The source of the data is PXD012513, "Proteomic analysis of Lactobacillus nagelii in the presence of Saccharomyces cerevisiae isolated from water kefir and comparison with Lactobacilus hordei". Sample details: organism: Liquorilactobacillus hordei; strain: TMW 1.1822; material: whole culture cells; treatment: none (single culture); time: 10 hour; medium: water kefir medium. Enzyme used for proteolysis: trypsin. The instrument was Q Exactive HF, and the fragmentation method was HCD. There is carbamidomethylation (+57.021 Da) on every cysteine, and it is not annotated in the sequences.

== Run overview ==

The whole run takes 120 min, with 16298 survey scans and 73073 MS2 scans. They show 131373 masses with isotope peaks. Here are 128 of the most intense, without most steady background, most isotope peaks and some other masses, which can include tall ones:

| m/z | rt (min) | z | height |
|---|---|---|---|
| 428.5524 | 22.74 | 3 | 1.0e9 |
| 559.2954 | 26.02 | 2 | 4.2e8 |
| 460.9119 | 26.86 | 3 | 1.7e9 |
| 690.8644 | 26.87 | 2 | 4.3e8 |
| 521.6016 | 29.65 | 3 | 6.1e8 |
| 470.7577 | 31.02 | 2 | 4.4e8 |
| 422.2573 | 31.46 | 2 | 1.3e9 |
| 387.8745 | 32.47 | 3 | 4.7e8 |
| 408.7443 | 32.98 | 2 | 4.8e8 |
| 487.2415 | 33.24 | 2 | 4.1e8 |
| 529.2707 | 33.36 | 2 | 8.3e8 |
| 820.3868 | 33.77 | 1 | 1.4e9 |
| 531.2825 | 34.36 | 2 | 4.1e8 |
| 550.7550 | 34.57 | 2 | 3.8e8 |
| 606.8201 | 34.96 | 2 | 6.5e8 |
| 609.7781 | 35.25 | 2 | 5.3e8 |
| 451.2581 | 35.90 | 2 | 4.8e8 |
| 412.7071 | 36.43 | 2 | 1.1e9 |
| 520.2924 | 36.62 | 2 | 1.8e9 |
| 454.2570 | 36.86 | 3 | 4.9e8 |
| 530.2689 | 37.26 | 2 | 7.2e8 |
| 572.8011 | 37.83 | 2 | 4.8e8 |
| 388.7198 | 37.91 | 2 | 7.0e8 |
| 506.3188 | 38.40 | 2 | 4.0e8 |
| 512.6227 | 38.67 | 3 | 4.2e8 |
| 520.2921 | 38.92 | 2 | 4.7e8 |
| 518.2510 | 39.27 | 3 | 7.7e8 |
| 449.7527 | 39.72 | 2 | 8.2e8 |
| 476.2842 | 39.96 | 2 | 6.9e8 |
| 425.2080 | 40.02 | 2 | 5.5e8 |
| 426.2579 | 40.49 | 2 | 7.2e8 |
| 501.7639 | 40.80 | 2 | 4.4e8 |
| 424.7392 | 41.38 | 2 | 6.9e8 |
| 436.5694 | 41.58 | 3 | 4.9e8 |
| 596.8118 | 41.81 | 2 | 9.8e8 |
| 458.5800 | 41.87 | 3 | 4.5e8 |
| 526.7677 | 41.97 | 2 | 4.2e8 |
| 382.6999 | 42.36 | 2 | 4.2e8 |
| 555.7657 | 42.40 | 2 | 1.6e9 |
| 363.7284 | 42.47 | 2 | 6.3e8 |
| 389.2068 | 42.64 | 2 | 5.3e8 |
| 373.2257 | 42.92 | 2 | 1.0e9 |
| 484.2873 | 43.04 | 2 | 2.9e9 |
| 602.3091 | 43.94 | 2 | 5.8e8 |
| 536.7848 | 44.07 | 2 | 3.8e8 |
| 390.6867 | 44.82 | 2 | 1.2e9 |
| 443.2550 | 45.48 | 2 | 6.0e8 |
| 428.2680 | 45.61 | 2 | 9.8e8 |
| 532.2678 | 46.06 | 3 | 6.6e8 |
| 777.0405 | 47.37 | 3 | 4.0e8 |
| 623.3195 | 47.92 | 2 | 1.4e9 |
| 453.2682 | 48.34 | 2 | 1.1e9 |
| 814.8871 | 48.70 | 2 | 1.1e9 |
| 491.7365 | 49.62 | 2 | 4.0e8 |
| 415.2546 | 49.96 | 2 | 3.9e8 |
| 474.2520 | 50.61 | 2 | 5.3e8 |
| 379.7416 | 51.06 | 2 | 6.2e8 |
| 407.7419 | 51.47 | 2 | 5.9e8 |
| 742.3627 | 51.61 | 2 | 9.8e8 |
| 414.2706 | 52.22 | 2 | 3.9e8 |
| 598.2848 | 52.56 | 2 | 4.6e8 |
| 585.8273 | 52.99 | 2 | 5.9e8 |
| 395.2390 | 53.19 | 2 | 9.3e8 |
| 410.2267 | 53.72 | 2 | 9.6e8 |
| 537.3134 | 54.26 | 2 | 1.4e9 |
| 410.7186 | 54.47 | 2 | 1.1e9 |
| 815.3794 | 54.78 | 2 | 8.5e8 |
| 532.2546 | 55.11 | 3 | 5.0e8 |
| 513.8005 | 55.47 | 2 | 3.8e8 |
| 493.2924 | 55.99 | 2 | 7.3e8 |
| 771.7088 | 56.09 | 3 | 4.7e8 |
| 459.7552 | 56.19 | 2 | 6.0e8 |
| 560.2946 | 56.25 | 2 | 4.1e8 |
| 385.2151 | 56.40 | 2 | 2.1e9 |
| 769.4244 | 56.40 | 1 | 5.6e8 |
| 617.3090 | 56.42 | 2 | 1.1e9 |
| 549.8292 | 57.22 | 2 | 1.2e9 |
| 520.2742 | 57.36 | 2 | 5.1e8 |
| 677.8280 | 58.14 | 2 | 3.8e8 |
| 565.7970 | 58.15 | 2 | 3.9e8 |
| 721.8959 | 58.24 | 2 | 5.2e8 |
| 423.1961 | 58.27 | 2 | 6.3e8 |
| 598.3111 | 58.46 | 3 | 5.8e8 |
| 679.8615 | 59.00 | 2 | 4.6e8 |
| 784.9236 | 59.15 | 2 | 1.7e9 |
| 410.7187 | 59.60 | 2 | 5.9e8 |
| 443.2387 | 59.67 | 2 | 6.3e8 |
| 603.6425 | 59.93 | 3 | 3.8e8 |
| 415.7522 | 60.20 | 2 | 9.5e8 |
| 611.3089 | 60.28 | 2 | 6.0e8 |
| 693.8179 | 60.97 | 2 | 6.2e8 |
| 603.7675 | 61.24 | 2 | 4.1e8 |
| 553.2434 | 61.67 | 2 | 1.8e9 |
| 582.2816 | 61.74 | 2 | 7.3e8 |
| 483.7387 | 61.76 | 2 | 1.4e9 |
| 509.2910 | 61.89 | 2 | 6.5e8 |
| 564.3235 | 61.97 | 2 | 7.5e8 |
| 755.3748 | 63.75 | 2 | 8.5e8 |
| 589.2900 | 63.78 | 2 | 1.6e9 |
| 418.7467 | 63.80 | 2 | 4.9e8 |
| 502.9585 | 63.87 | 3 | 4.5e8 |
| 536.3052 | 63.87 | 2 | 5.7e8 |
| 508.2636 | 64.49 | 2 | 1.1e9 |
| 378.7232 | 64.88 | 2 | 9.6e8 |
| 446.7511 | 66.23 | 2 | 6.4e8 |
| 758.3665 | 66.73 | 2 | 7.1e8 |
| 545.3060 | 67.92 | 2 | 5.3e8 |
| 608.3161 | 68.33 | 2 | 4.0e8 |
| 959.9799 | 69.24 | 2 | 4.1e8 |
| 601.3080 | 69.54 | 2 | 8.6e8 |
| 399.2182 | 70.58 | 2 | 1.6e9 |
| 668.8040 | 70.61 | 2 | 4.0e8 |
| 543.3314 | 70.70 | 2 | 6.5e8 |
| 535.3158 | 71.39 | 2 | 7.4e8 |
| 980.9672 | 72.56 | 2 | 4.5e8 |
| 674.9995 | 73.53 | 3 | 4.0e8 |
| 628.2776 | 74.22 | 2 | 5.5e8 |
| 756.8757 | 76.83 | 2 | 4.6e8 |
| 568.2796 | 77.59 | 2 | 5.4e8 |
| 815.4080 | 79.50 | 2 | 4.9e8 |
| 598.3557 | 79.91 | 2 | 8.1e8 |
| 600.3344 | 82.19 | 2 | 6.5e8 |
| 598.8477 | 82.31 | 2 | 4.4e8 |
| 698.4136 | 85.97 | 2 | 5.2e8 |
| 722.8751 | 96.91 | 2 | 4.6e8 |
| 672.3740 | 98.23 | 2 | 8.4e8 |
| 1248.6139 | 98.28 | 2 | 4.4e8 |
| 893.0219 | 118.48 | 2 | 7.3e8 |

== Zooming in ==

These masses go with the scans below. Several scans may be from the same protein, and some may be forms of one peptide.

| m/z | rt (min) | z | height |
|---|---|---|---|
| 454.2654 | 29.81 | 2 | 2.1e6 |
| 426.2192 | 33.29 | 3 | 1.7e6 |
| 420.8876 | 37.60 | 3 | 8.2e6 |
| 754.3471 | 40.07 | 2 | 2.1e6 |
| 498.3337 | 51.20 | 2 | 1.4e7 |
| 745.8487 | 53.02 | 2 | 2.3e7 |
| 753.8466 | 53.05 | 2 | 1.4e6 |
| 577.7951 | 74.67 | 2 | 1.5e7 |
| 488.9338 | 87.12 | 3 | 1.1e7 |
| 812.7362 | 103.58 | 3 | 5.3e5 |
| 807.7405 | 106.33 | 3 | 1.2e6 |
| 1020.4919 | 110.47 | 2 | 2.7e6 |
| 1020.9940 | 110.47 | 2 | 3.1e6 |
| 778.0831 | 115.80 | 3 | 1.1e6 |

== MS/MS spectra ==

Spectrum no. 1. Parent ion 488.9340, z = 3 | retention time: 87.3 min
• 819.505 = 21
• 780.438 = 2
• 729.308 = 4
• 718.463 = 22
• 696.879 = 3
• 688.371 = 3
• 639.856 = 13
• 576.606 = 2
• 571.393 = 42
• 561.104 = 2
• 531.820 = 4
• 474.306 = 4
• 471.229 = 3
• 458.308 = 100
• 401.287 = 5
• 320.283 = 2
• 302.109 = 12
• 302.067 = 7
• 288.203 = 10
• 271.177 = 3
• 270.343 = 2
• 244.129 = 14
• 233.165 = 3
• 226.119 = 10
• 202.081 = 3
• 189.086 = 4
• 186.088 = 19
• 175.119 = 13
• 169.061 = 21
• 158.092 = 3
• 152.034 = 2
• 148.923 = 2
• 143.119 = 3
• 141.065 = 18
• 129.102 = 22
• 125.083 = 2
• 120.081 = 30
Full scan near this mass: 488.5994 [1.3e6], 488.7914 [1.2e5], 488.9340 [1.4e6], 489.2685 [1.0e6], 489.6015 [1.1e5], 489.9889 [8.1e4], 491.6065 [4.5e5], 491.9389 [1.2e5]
Best candidate: ANSEDKTFLGLLR via the M+1 peak, 99%
Ions assigned: 175.12: y1 | 288.20: y2 | 401.29: y3 | 458.31: y4 | 571.39: y5 | 718.46: y6 | 819.51: y7 | 474.31: y8(2+) | 531.82: y9(2+) | 639.86: y11(2+) | 696.88: y12(2+) | 186.09: b2 | 271.18: y2-17 | 688.37: y12-17(2+) | 169.06: b2-17 | 729.31: b7-17 | 158.09: a2 | 202.08: int NS | 244.13: int DK | 120.08: immonium F

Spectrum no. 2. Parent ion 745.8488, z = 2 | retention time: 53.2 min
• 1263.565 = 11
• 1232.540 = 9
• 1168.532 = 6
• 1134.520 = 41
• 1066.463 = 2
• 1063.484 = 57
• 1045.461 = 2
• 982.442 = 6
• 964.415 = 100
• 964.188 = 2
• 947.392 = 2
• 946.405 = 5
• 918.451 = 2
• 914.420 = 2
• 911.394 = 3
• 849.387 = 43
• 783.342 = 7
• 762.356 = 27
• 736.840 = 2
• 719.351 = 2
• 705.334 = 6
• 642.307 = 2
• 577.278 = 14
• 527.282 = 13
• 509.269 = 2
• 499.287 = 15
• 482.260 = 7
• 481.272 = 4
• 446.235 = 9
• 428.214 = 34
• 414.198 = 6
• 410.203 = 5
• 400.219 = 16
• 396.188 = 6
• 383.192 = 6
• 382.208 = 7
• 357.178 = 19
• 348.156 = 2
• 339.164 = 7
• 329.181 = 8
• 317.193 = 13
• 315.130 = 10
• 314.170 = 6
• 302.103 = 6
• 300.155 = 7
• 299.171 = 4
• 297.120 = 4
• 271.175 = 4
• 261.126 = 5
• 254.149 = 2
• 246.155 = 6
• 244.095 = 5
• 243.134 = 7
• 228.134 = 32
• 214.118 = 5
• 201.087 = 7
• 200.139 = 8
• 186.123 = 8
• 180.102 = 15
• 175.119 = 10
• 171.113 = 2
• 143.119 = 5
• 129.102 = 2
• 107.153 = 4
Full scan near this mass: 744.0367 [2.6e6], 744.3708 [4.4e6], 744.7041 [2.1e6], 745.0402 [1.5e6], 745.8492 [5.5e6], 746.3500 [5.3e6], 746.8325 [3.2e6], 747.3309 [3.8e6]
Best candidate: GGIEAVDSGQMEAAR, 99%
Ions assigned: 175.12: y1 | 246.16: y2 | 317.19: y3 | 446.24: y4 | 577.28: y5 | 705.33: y6 | 762.36: y7 | 849.39: y8 | 964.42: y9 | 1063.48: y10 | 1134.52: y11 | 1263.57: y12 | 228.13: b3 | 357.18: b4 | 428.21: b5 | 527.28: b6 | 642.31: b7 | 914.42: b10 | 1045.46: b11 | 946.41: y9-18 | 947.39: y9-17 | 339.16: b4-18 | 410.20: b5-18 | 509.27: b6-18 | 200.14: a3 | 329.18: a4 | 400.22: a5 | 499.29: a6 | 736.84: p-18(2+) | 143.12: int GI-28 | 171.11: int GI | 201.09: int EA | 243.13: int IE | 300.16: int GIE | 314.17: int IEA

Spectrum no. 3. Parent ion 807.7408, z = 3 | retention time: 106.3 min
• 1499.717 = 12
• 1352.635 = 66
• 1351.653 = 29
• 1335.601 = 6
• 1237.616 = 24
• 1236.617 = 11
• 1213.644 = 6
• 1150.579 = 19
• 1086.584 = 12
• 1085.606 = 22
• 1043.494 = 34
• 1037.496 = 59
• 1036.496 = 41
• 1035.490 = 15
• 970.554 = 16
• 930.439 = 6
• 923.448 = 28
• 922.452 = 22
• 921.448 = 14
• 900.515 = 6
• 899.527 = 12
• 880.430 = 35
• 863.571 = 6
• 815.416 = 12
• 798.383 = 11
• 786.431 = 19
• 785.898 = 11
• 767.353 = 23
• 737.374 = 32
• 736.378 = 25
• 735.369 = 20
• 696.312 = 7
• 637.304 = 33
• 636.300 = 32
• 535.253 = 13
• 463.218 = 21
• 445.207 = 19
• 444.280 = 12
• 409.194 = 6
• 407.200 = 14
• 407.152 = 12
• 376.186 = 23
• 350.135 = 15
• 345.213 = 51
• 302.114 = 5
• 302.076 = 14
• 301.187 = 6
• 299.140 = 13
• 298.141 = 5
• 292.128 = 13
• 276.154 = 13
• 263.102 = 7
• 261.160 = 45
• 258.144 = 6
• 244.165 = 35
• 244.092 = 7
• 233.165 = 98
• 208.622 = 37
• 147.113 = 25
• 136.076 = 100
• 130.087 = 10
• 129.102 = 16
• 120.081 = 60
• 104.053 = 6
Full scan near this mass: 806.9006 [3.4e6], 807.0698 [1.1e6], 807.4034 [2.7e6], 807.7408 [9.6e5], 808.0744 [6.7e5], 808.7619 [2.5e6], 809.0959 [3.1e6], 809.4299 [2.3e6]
Best candidate: MQHIDAALYYQDAIDNLVTPK via the M+2 peak, 99%
Ions assigned: 147.11: y1 | 244.17: y2 | 345.21: y3 | 444.28: y4 | 786.43: y7 | 899.53: y8 | 970.55: y9 | 1213.64: y11 | 696.31: b6 | 767.35: b7 | 880.43: b8 | 1043.49: b9 | 129.10: y1-18 | 130.09: y1-17 | 407.15: int YQD | 104.05: immonium M | 136.08: immonium Y

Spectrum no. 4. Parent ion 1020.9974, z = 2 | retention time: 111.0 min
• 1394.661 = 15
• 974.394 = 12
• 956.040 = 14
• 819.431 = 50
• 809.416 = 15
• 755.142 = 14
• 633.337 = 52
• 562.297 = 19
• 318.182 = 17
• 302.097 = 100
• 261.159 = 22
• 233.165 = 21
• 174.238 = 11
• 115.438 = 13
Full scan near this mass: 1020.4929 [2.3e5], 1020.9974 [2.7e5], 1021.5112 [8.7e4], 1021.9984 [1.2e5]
Best candidate: LFGVDNDDTMLSVAGMNLK via the M+1 peak, 90%
Ions assigned: 562.30: y5 | 633.34: y6 | 819.43: y8 | 1394.66: y13 | 261.16: b2 | 318.18: b3 | 233.17: a2

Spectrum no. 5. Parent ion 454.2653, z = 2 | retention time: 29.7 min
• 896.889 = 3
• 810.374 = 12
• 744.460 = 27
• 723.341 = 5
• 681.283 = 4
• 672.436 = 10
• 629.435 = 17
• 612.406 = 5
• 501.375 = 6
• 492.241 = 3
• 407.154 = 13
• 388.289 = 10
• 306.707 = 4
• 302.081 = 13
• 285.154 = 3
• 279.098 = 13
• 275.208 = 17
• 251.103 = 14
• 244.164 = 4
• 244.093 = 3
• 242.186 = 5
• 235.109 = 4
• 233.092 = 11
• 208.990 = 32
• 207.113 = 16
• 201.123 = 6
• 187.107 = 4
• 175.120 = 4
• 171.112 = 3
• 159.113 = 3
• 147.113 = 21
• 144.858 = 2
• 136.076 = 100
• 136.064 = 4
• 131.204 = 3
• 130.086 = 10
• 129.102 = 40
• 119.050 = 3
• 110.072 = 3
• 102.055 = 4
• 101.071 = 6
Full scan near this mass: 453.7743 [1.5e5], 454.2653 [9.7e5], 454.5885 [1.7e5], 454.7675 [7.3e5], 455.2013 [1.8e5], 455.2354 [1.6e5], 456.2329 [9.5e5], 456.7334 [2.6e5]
Best candidate: YDQIIKK, 99%
Ions assigned: 147.11: y1 | 275.21: y2 | 388.29: y3 | 501.38: y4 | 629.44: y5 | 744.46: y6 | 279.10: b2 | 407.15: b3 | 129.10: y1-18 | 130.09: y1-17 | 612.41: y5-17 | 306.71: y5-17(2+) | 251.10: a2 | 242.19: int IK | 244.09: int DQ | 101.07: immonium Q | 136.08: immonium Y

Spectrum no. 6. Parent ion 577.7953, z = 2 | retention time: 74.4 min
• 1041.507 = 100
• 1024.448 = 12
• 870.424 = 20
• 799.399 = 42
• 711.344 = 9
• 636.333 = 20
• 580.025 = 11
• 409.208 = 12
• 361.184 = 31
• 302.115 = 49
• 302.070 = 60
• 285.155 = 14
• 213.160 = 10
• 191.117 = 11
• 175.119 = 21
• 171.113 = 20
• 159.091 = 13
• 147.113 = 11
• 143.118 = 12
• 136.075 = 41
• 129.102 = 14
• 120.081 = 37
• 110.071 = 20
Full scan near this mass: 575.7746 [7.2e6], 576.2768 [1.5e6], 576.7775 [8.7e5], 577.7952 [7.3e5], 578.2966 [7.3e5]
Best candidate: IGNAYNLFDK, 99%
Ions assigned: 147.11: y1 | 409.21: y3 | 636.33: y5 | 799.40: y6 | 1041.51: y9 | 171.11: b2 | 285.16: b3 | 129.10: y1-18 | 143.12: a2 | 120.08: immonium F | 136.08: immonium Y

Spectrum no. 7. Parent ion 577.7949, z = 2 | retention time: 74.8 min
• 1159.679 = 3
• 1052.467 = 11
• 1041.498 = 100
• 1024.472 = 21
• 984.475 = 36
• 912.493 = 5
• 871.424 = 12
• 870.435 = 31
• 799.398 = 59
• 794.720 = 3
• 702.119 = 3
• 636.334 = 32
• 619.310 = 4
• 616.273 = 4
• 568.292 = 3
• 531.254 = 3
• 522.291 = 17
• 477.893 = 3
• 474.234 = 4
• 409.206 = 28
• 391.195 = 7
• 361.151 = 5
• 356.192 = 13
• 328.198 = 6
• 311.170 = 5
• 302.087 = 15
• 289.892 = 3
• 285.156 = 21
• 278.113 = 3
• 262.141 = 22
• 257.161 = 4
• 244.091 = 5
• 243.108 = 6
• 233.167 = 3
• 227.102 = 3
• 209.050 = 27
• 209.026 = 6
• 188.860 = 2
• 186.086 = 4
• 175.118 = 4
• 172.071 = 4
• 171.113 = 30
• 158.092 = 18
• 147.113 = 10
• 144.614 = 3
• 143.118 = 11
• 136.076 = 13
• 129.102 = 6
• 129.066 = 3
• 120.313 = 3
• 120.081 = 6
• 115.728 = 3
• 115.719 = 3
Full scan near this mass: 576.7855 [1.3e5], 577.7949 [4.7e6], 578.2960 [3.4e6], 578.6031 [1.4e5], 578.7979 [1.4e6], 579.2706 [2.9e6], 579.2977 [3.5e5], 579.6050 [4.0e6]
The same precursor as scan 6 and at about the same time. The peaks in common include that scan's b2, b3, y1, y3, y5, y6 and y9.
Best candidate: IGNAYNLFDK, 99%
Ions assigned: 147.11: y1 | 262.14: y2 | 409.21: y3 | 522.29: y4 | 636.33: y5 | 799.40: y6 | 870.44: y7 | 984.48: y8 | 1041.50: y9 | 171.11: b2 | 285.16: b3 | 356.19: b4 | 129.10: y1-18 | 391.20: y3-18 | 619.31: y5-17 | 1024.47: y9-17 | 616.27: b6-17 | 143.12: a2 | 257.16: a3 | 328.20: a4 | 158.09: int NA-28 | 172.07: int GN | 186.09: int NA | 243.11: int GNA | 278.11: int YN | 120.08: immonium F | 136.08: immonium Y

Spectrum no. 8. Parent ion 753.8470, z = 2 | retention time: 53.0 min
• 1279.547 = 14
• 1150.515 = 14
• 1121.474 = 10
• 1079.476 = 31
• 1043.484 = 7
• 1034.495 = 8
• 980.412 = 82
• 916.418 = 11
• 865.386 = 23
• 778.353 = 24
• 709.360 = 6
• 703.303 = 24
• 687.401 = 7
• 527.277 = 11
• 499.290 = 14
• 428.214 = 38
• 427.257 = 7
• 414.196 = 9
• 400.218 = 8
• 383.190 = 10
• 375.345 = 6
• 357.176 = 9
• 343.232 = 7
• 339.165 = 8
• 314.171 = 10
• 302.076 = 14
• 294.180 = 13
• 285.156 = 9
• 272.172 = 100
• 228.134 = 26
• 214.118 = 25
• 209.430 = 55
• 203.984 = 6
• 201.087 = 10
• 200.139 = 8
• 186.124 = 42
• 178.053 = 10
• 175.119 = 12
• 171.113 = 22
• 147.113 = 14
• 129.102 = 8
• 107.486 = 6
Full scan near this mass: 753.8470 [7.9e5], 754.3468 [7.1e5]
Relative to scan 2, this peptide measures about 16.00 Da heavier. The peaks in common include that scan's b3, b4, b5, b6 and y1. Shifted by that mass: scan 2's y7 to 778.35, y8 to 865.39, y9 to 980.41, y10 to 1079.48, y11 to 1150.52.
Best candidate: GGIEAVDSGQM(ox)EAAR, 99%
Ions assigned: 175.12: y1 | 778.35: y7 | 865.39: y8 | 980.41: y9 | 1079.48: y10 | 1150.52: y11 | 1279.55: y12 | 228.13: b3 | 357.18: b4 | 428.21: b5 | 527.28: b6 | 339.17: b4-18 | 200.14: a3 | 400.22: a5 | 499.29: a6 | 314.17: int IEA

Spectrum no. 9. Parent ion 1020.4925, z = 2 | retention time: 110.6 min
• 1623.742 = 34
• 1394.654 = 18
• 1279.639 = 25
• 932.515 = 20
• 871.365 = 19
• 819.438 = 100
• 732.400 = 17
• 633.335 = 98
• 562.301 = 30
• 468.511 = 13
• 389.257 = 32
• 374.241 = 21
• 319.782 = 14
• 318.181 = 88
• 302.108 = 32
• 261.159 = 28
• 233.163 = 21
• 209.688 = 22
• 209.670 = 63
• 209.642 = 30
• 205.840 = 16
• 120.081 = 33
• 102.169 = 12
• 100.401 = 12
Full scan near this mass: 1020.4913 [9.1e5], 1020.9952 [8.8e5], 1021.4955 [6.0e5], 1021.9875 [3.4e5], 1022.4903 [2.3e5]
Best candidate: LFGVDNDDTMLSVAGMNLK, 99%
Ions assigned: 374.24: y3 | 562.30: y5 | 633.34: y6 | 732.40: y7 | 819.44: y8 | 932.52: y9 | 1279.64: y12 | 1394.65: y13 | 1623.74: y15 | 261.16: b2 | 318.18: b3 | 233.16: a2 | 120.08: immonium F

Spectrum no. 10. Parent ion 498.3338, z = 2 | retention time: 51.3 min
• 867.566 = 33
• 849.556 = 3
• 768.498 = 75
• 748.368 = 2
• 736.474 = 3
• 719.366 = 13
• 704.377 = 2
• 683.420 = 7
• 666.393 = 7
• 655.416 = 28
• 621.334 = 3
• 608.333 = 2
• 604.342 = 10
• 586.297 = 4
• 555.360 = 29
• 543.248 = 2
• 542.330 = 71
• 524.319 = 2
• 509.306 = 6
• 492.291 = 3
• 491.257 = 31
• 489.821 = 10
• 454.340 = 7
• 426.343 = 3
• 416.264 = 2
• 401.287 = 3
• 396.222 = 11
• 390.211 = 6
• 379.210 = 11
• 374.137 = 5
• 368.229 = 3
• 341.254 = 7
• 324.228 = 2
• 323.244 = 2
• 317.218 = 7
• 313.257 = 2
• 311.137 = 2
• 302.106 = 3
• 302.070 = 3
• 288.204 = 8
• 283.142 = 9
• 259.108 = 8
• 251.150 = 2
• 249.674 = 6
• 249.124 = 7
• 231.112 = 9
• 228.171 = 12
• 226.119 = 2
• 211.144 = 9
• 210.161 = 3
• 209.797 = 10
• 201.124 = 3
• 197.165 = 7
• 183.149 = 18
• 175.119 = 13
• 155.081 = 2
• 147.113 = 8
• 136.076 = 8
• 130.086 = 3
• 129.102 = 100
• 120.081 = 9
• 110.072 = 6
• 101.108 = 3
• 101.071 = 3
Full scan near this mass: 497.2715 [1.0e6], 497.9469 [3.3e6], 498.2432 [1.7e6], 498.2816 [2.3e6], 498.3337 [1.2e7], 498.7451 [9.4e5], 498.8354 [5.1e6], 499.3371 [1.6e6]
Best candidate: KVILPQGIK, 99%
Ions assigned: 147.11: y1 | 317.22: y3 | 542.33: y5 | 655.42: y6 | 768.50: y7 | 867.57: y8 | 228.17: b2 | 341.25: b3 | 454.34: b4 | 736.47: b7 | 849.56: b8 | 129.10: y1-18 | 130.09: y1-17 | 210.16: b2-18 | 211.14: b2-17 | 323.24: b3-18 | 324.23: b3-17 | 101.11: a1 | 313.26: a3 | 426.34: a4 | 489.82: p-17(2+) | 226.12: int PQ | 283.14: int PQG | 396.22: int LPQG | 101.07: immonium Q

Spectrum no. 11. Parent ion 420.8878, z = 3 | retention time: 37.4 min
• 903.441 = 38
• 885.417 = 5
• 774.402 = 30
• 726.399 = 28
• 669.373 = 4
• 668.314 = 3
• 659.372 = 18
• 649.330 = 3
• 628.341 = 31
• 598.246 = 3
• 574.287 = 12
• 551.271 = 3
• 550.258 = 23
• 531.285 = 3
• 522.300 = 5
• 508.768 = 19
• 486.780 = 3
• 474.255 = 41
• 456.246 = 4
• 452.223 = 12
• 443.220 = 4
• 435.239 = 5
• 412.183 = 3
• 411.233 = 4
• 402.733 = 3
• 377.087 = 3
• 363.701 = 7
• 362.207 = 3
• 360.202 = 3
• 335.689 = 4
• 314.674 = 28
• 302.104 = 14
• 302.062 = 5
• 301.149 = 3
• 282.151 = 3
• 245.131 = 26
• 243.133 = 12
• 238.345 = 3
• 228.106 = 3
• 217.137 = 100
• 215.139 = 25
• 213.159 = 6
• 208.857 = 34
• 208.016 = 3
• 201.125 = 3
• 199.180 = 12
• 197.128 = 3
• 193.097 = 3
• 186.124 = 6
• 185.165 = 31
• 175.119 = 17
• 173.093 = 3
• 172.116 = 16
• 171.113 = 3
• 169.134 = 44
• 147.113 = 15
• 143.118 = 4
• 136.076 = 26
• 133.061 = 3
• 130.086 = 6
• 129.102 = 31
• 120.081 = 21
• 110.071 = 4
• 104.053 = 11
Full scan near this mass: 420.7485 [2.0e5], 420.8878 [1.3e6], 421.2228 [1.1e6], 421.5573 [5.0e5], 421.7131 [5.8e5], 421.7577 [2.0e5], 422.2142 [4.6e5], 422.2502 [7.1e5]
Best candidate: IMIEDGKPTEK, 99%
Ions assigned: 147.11: y1 | 474.26: y4 | 659.37: y6 | 774.40: y7 | 903.44: y8 | 452.22: y8(2+) | 508.77: y9(2+) | 574.29: y10(2+) | 245.13: b2 | 129.10: y1-18 | 130.09: y1-17 | 456.25: y4-18 | 443.22: y8-18(2+) | 217.14: a2 | 301.15: int DGK | 104.05: immonium M

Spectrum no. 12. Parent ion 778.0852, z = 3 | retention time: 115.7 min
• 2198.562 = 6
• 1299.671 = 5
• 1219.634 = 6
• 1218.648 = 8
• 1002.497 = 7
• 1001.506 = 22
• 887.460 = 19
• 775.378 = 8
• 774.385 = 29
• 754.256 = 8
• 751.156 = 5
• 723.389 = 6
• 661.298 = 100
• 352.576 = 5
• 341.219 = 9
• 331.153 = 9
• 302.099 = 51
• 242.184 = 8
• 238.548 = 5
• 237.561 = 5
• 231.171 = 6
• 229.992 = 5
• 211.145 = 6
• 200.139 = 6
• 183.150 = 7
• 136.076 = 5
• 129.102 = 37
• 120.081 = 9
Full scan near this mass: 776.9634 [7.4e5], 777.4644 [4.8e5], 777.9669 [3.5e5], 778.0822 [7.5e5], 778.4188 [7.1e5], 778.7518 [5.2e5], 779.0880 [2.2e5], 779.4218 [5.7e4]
Best candidate: IKPIYNDFLNINLLPEEMR, 90%
Ions assigned: 661.30: y5 | 331.15: y5(2+) | 774.39: y6 | 887.46: y7 | 1001.51: y8 | 242.18: b2 | 1218.65: b10 | 723.39: b12(2+) | 183.15: int PI-28 | 211.15: int PI | 341.22: int LNI | 120.08: immonium F | 136.08: immonium Y

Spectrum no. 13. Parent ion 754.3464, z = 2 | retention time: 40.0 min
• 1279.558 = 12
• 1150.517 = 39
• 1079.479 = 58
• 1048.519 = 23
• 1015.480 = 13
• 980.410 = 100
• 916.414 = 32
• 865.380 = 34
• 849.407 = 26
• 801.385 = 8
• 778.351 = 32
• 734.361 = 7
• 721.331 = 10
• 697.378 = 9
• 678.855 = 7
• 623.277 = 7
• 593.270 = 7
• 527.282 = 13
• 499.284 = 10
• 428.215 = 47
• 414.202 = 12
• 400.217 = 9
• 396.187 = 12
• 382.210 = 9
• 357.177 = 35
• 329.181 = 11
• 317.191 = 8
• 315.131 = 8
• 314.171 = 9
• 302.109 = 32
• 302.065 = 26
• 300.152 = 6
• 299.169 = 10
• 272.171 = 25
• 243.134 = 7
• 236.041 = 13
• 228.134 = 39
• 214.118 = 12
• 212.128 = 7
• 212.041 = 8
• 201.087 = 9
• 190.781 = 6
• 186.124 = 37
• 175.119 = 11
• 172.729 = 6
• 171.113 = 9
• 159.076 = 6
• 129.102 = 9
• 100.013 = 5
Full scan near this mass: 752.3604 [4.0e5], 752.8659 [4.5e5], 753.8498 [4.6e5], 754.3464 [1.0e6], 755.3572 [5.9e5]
Best candidate: GGIEAVDSGQM(ox)EAAR via the M+1 peak, 99%
Ions assigned: 175.12: y1 | 317.19: y3 | 593.27: y5 | 721.33: y6 | 778.35: y7 | 865.38: y8 | 980.41: y9 | 1079.48: y10 | 1150.52: y11 | 1279.56: y12 | 228.13: b3 | 357.18: b4 | 428.22: b5 | 527.28: b6 | 801.39: y8-64 | 916.41: y9-64 | 1015.48: y10-64 | 329.18: a4 | 400.22: a5 | 499.28: a6 | 171.11: int GI | 201.09: int EA | 243.13: int IE | 314.17: int IEA

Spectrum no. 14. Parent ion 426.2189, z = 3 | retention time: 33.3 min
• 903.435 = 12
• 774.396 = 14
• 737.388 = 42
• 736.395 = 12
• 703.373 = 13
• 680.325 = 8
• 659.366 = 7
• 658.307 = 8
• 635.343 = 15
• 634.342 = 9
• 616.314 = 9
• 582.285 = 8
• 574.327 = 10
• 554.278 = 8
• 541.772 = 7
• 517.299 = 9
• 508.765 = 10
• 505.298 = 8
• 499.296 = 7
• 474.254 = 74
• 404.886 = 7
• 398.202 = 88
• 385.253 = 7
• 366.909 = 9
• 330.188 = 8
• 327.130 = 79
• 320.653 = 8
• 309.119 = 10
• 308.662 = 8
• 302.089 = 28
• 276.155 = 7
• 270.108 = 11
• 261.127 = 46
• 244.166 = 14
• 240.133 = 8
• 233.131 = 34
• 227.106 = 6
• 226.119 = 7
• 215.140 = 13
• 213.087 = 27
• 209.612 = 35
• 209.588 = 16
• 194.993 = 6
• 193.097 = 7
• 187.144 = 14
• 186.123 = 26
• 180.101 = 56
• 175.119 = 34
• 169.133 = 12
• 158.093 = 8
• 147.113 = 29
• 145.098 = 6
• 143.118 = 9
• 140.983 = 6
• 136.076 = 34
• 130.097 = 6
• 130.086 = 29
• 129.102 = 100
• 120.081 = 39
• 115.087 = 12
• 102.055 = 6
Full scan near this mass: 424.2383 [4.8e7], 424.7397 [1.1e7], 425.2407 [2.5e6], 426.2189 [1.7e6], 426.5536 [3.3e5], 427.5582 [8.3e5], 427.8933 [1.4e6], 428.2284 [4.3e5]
Against scan 11, the neutral mass is about 15.99 Da heavier. Shared peaks include scan 11's y1, y4, y6, y7, y8 and y9(2+). Moved by the same mass, divided by the ion's charge: that scan's b2 to 261.13, y10(2+) to 582.29.
Best candidate: IM(ox)IEDGKPTEK, 99%
Ions assigned: 147.11: y1 | 276.16: y2 | 474.25: y4 | 659.37: y6 | 330.19: y6(2+) | 774.40: y7 | 903.44: y8 | 508.77: y9(2+) | 582.29: y10(2+) | 261.13: b2 | 129.10: y1-18 | 130.09: y1-17 | 180.10: y3-18(2+) | 554.28: b5-64 | 233.13: a2 | 404.89: p-64(3+) | 398.20: int DGKP | 102.06: immonium E

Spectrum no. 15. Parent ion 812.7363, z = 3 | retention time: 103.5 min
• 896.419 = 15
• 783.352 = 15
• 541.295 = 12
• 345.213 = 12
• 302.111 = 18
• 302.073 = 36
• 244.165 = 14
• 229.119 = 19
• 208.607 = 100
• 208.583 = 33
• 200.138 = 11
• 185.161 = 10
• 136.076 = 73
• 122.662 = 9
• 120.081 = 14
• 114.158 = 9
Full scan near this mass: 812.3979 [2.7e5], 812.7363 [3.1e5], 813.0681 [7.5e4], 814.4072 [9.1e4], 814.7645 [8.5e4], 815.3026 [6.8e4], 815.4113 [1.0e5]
Best candidate: M(ox)QHIDAALYYQDAIDNLVTPK via the M+1 peak, 60%
Ions assigned: 244.17: y2 | 345.21: y3 | 783.35: b7 | 896.42: b8 | 136.08: immonium Y

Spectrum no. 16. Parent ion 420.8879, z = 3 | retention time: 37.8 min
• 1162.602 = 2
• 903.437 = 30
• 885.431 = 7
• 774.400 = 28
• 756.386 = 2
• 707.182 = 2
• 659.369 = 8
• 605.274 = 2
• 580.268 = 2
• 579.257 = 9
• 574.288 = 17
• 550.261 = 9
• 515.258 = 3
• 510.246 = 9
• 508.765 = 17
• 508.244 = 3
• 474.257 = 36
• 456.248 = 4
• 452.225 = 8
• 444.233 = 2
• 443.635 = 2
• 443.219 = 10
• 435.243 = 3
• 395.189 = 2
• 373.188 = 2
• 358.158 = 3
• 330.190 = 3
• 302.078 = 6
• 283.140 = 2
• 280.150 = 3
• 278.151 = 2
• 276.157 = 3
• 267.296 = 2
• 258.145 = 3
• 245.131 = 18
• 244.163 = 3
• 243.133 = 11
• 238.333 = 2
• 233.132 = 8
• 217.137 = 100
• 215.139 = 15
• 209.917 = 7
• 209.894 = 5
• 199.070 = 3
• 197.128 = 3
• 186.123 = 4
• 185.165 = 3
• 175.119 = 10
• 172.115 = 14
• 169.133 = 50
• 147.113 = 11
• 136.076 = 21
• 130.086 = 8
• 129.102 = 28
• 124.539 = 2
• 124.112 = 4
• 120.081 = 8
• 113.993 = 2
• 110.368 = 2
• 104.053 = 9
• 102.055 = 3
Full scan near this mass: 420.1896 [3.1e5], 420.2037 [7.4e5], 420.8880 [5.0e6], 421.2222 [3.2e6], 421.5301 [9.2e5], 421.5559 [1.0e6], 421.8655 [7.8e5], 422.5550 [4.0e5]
The same precursor as scan 11 and at about the same time. Recurring here: scan 11's y1, y4, y6, y7, y8, y8(2+), y9(2+) and y10(2+).
Best candidate: IMIEDGKPTEK, 99%
Ions assigned: 147.11: y1 | 276.16: y2 | 474.26: y4 | 659.37: y6 | 330.19: y6(2+) | 774.40: y7 | 903.44: y8 | 452.23: y8(2+) | 508.77: y9(2+) | 574.29: y10(2+) | 245.13: b2 | 129.10: y1-18 | 130.09: y1-17 | 258.15: y2-18 | 456.25: y4-18 | 756.39: y7-18 | 885.43: y8-18 | 443.22: y8-18(2+) | 217.14: a2 | 186.12: int GK | 215.14: int IE-28 | 243.13: int IE | 102.06: immonium E | 104.05: immonium M

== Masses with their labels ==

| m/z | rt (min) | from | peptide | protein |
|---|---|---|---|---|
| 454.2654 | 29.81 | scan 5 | YDQIIKK | Glutamine ABC transporter substrate-binding protein (A0A3S6QVP1) |
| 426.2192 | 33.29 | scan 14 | IM(ox)IEDGKPTEK | SAM-dependent methyltransferase (A0A3Q8CKK2) |
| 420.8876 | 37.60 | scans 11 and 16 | IMIEDGKPTEK | SAM-dependent methyltransferase (A0A3Q8CKK2) |
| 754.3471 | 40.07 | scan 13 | GGIEAVDSGQM(ox)EAAR via the M+1 peak | Glutamine ABC transporter substrate-binding protein (A0A3S6QVP1) |
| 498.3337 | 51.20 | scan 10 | KVILPQGIK | Glutamine ABC transporter substrate-binding protein (A0A3S6QVP1) |
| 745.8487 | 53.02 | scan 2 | GGIEAVDSGQMEAAR | Glutamine ABC transporter substrate-binding protein (A0A3S6QVP1) |
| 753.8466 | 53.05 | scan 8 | GGIEAVDSGQM(ox)EAAR | Glutamine ABC transporter substrate-binding protein (A0A3S6QVP1) |
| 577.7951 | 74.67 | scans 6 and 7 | IGNAYNLFDK | SAM-dependent methyltransferase (A0A3Q8CKK2) |
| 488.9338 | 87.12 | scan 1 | ANSEDKTFLGLLR via the M+1 peak | Glutamine ABC transporter substrate-binding protein (A0A3S6QVP1) |
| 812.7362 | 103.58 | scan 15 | M(ox)QHIDAALYYQDAIDNLVTPK via the M+1 peak (uncertain) | SAM-dependent methyltransferase (A0A3Q8CKK2), if the peptide is right |
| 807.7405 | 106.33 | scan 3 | MQHIDAALYYQDAIDNLVTPK via the M+2 peak | SAM-dependent methyltransferase (A0A3Q8CKK2) |
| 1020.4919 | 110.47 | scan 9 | LFGVDNDDTMLSVAGMNLK | SAM-dependent methyltransferase (A0A3Q8CKK2) |
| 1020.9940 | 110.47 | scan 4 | LFGVDNDDTMLSVAGMNLK via the M+1 peak | SAM-dependent methyltransferase (A0A3Q8CKK2) |
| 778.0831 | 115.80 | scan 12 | IKPIYNDFLNINLLPEEMR | SAM-dependent methyltransferase (A0A3Q8CKK2) |

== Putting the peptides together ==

- Scans 1, 2, 5, 8, 10 and 13: 4 peptides of Glutamine ABC transporter substrate-binding protein (BSQ49_09245, A0A3S6QVP1, Liquorilactobacillus hordei). These scans cover residues 241-247, 260-272, 373-387 and 399-407 of its 480 residues.
- Scans 3, 4, 6, 7, 9, 11, 12, 14 and 16: 5 peptides of SAM-dependent methyltransferase (BSQ49_08265, A0A3Q8CKK2, Liquorilactobacillus hordei). These scans cover residues 6-15, 45-55, 60-78 and 153-192 of its 335 residues. Scan 15 may belong here too.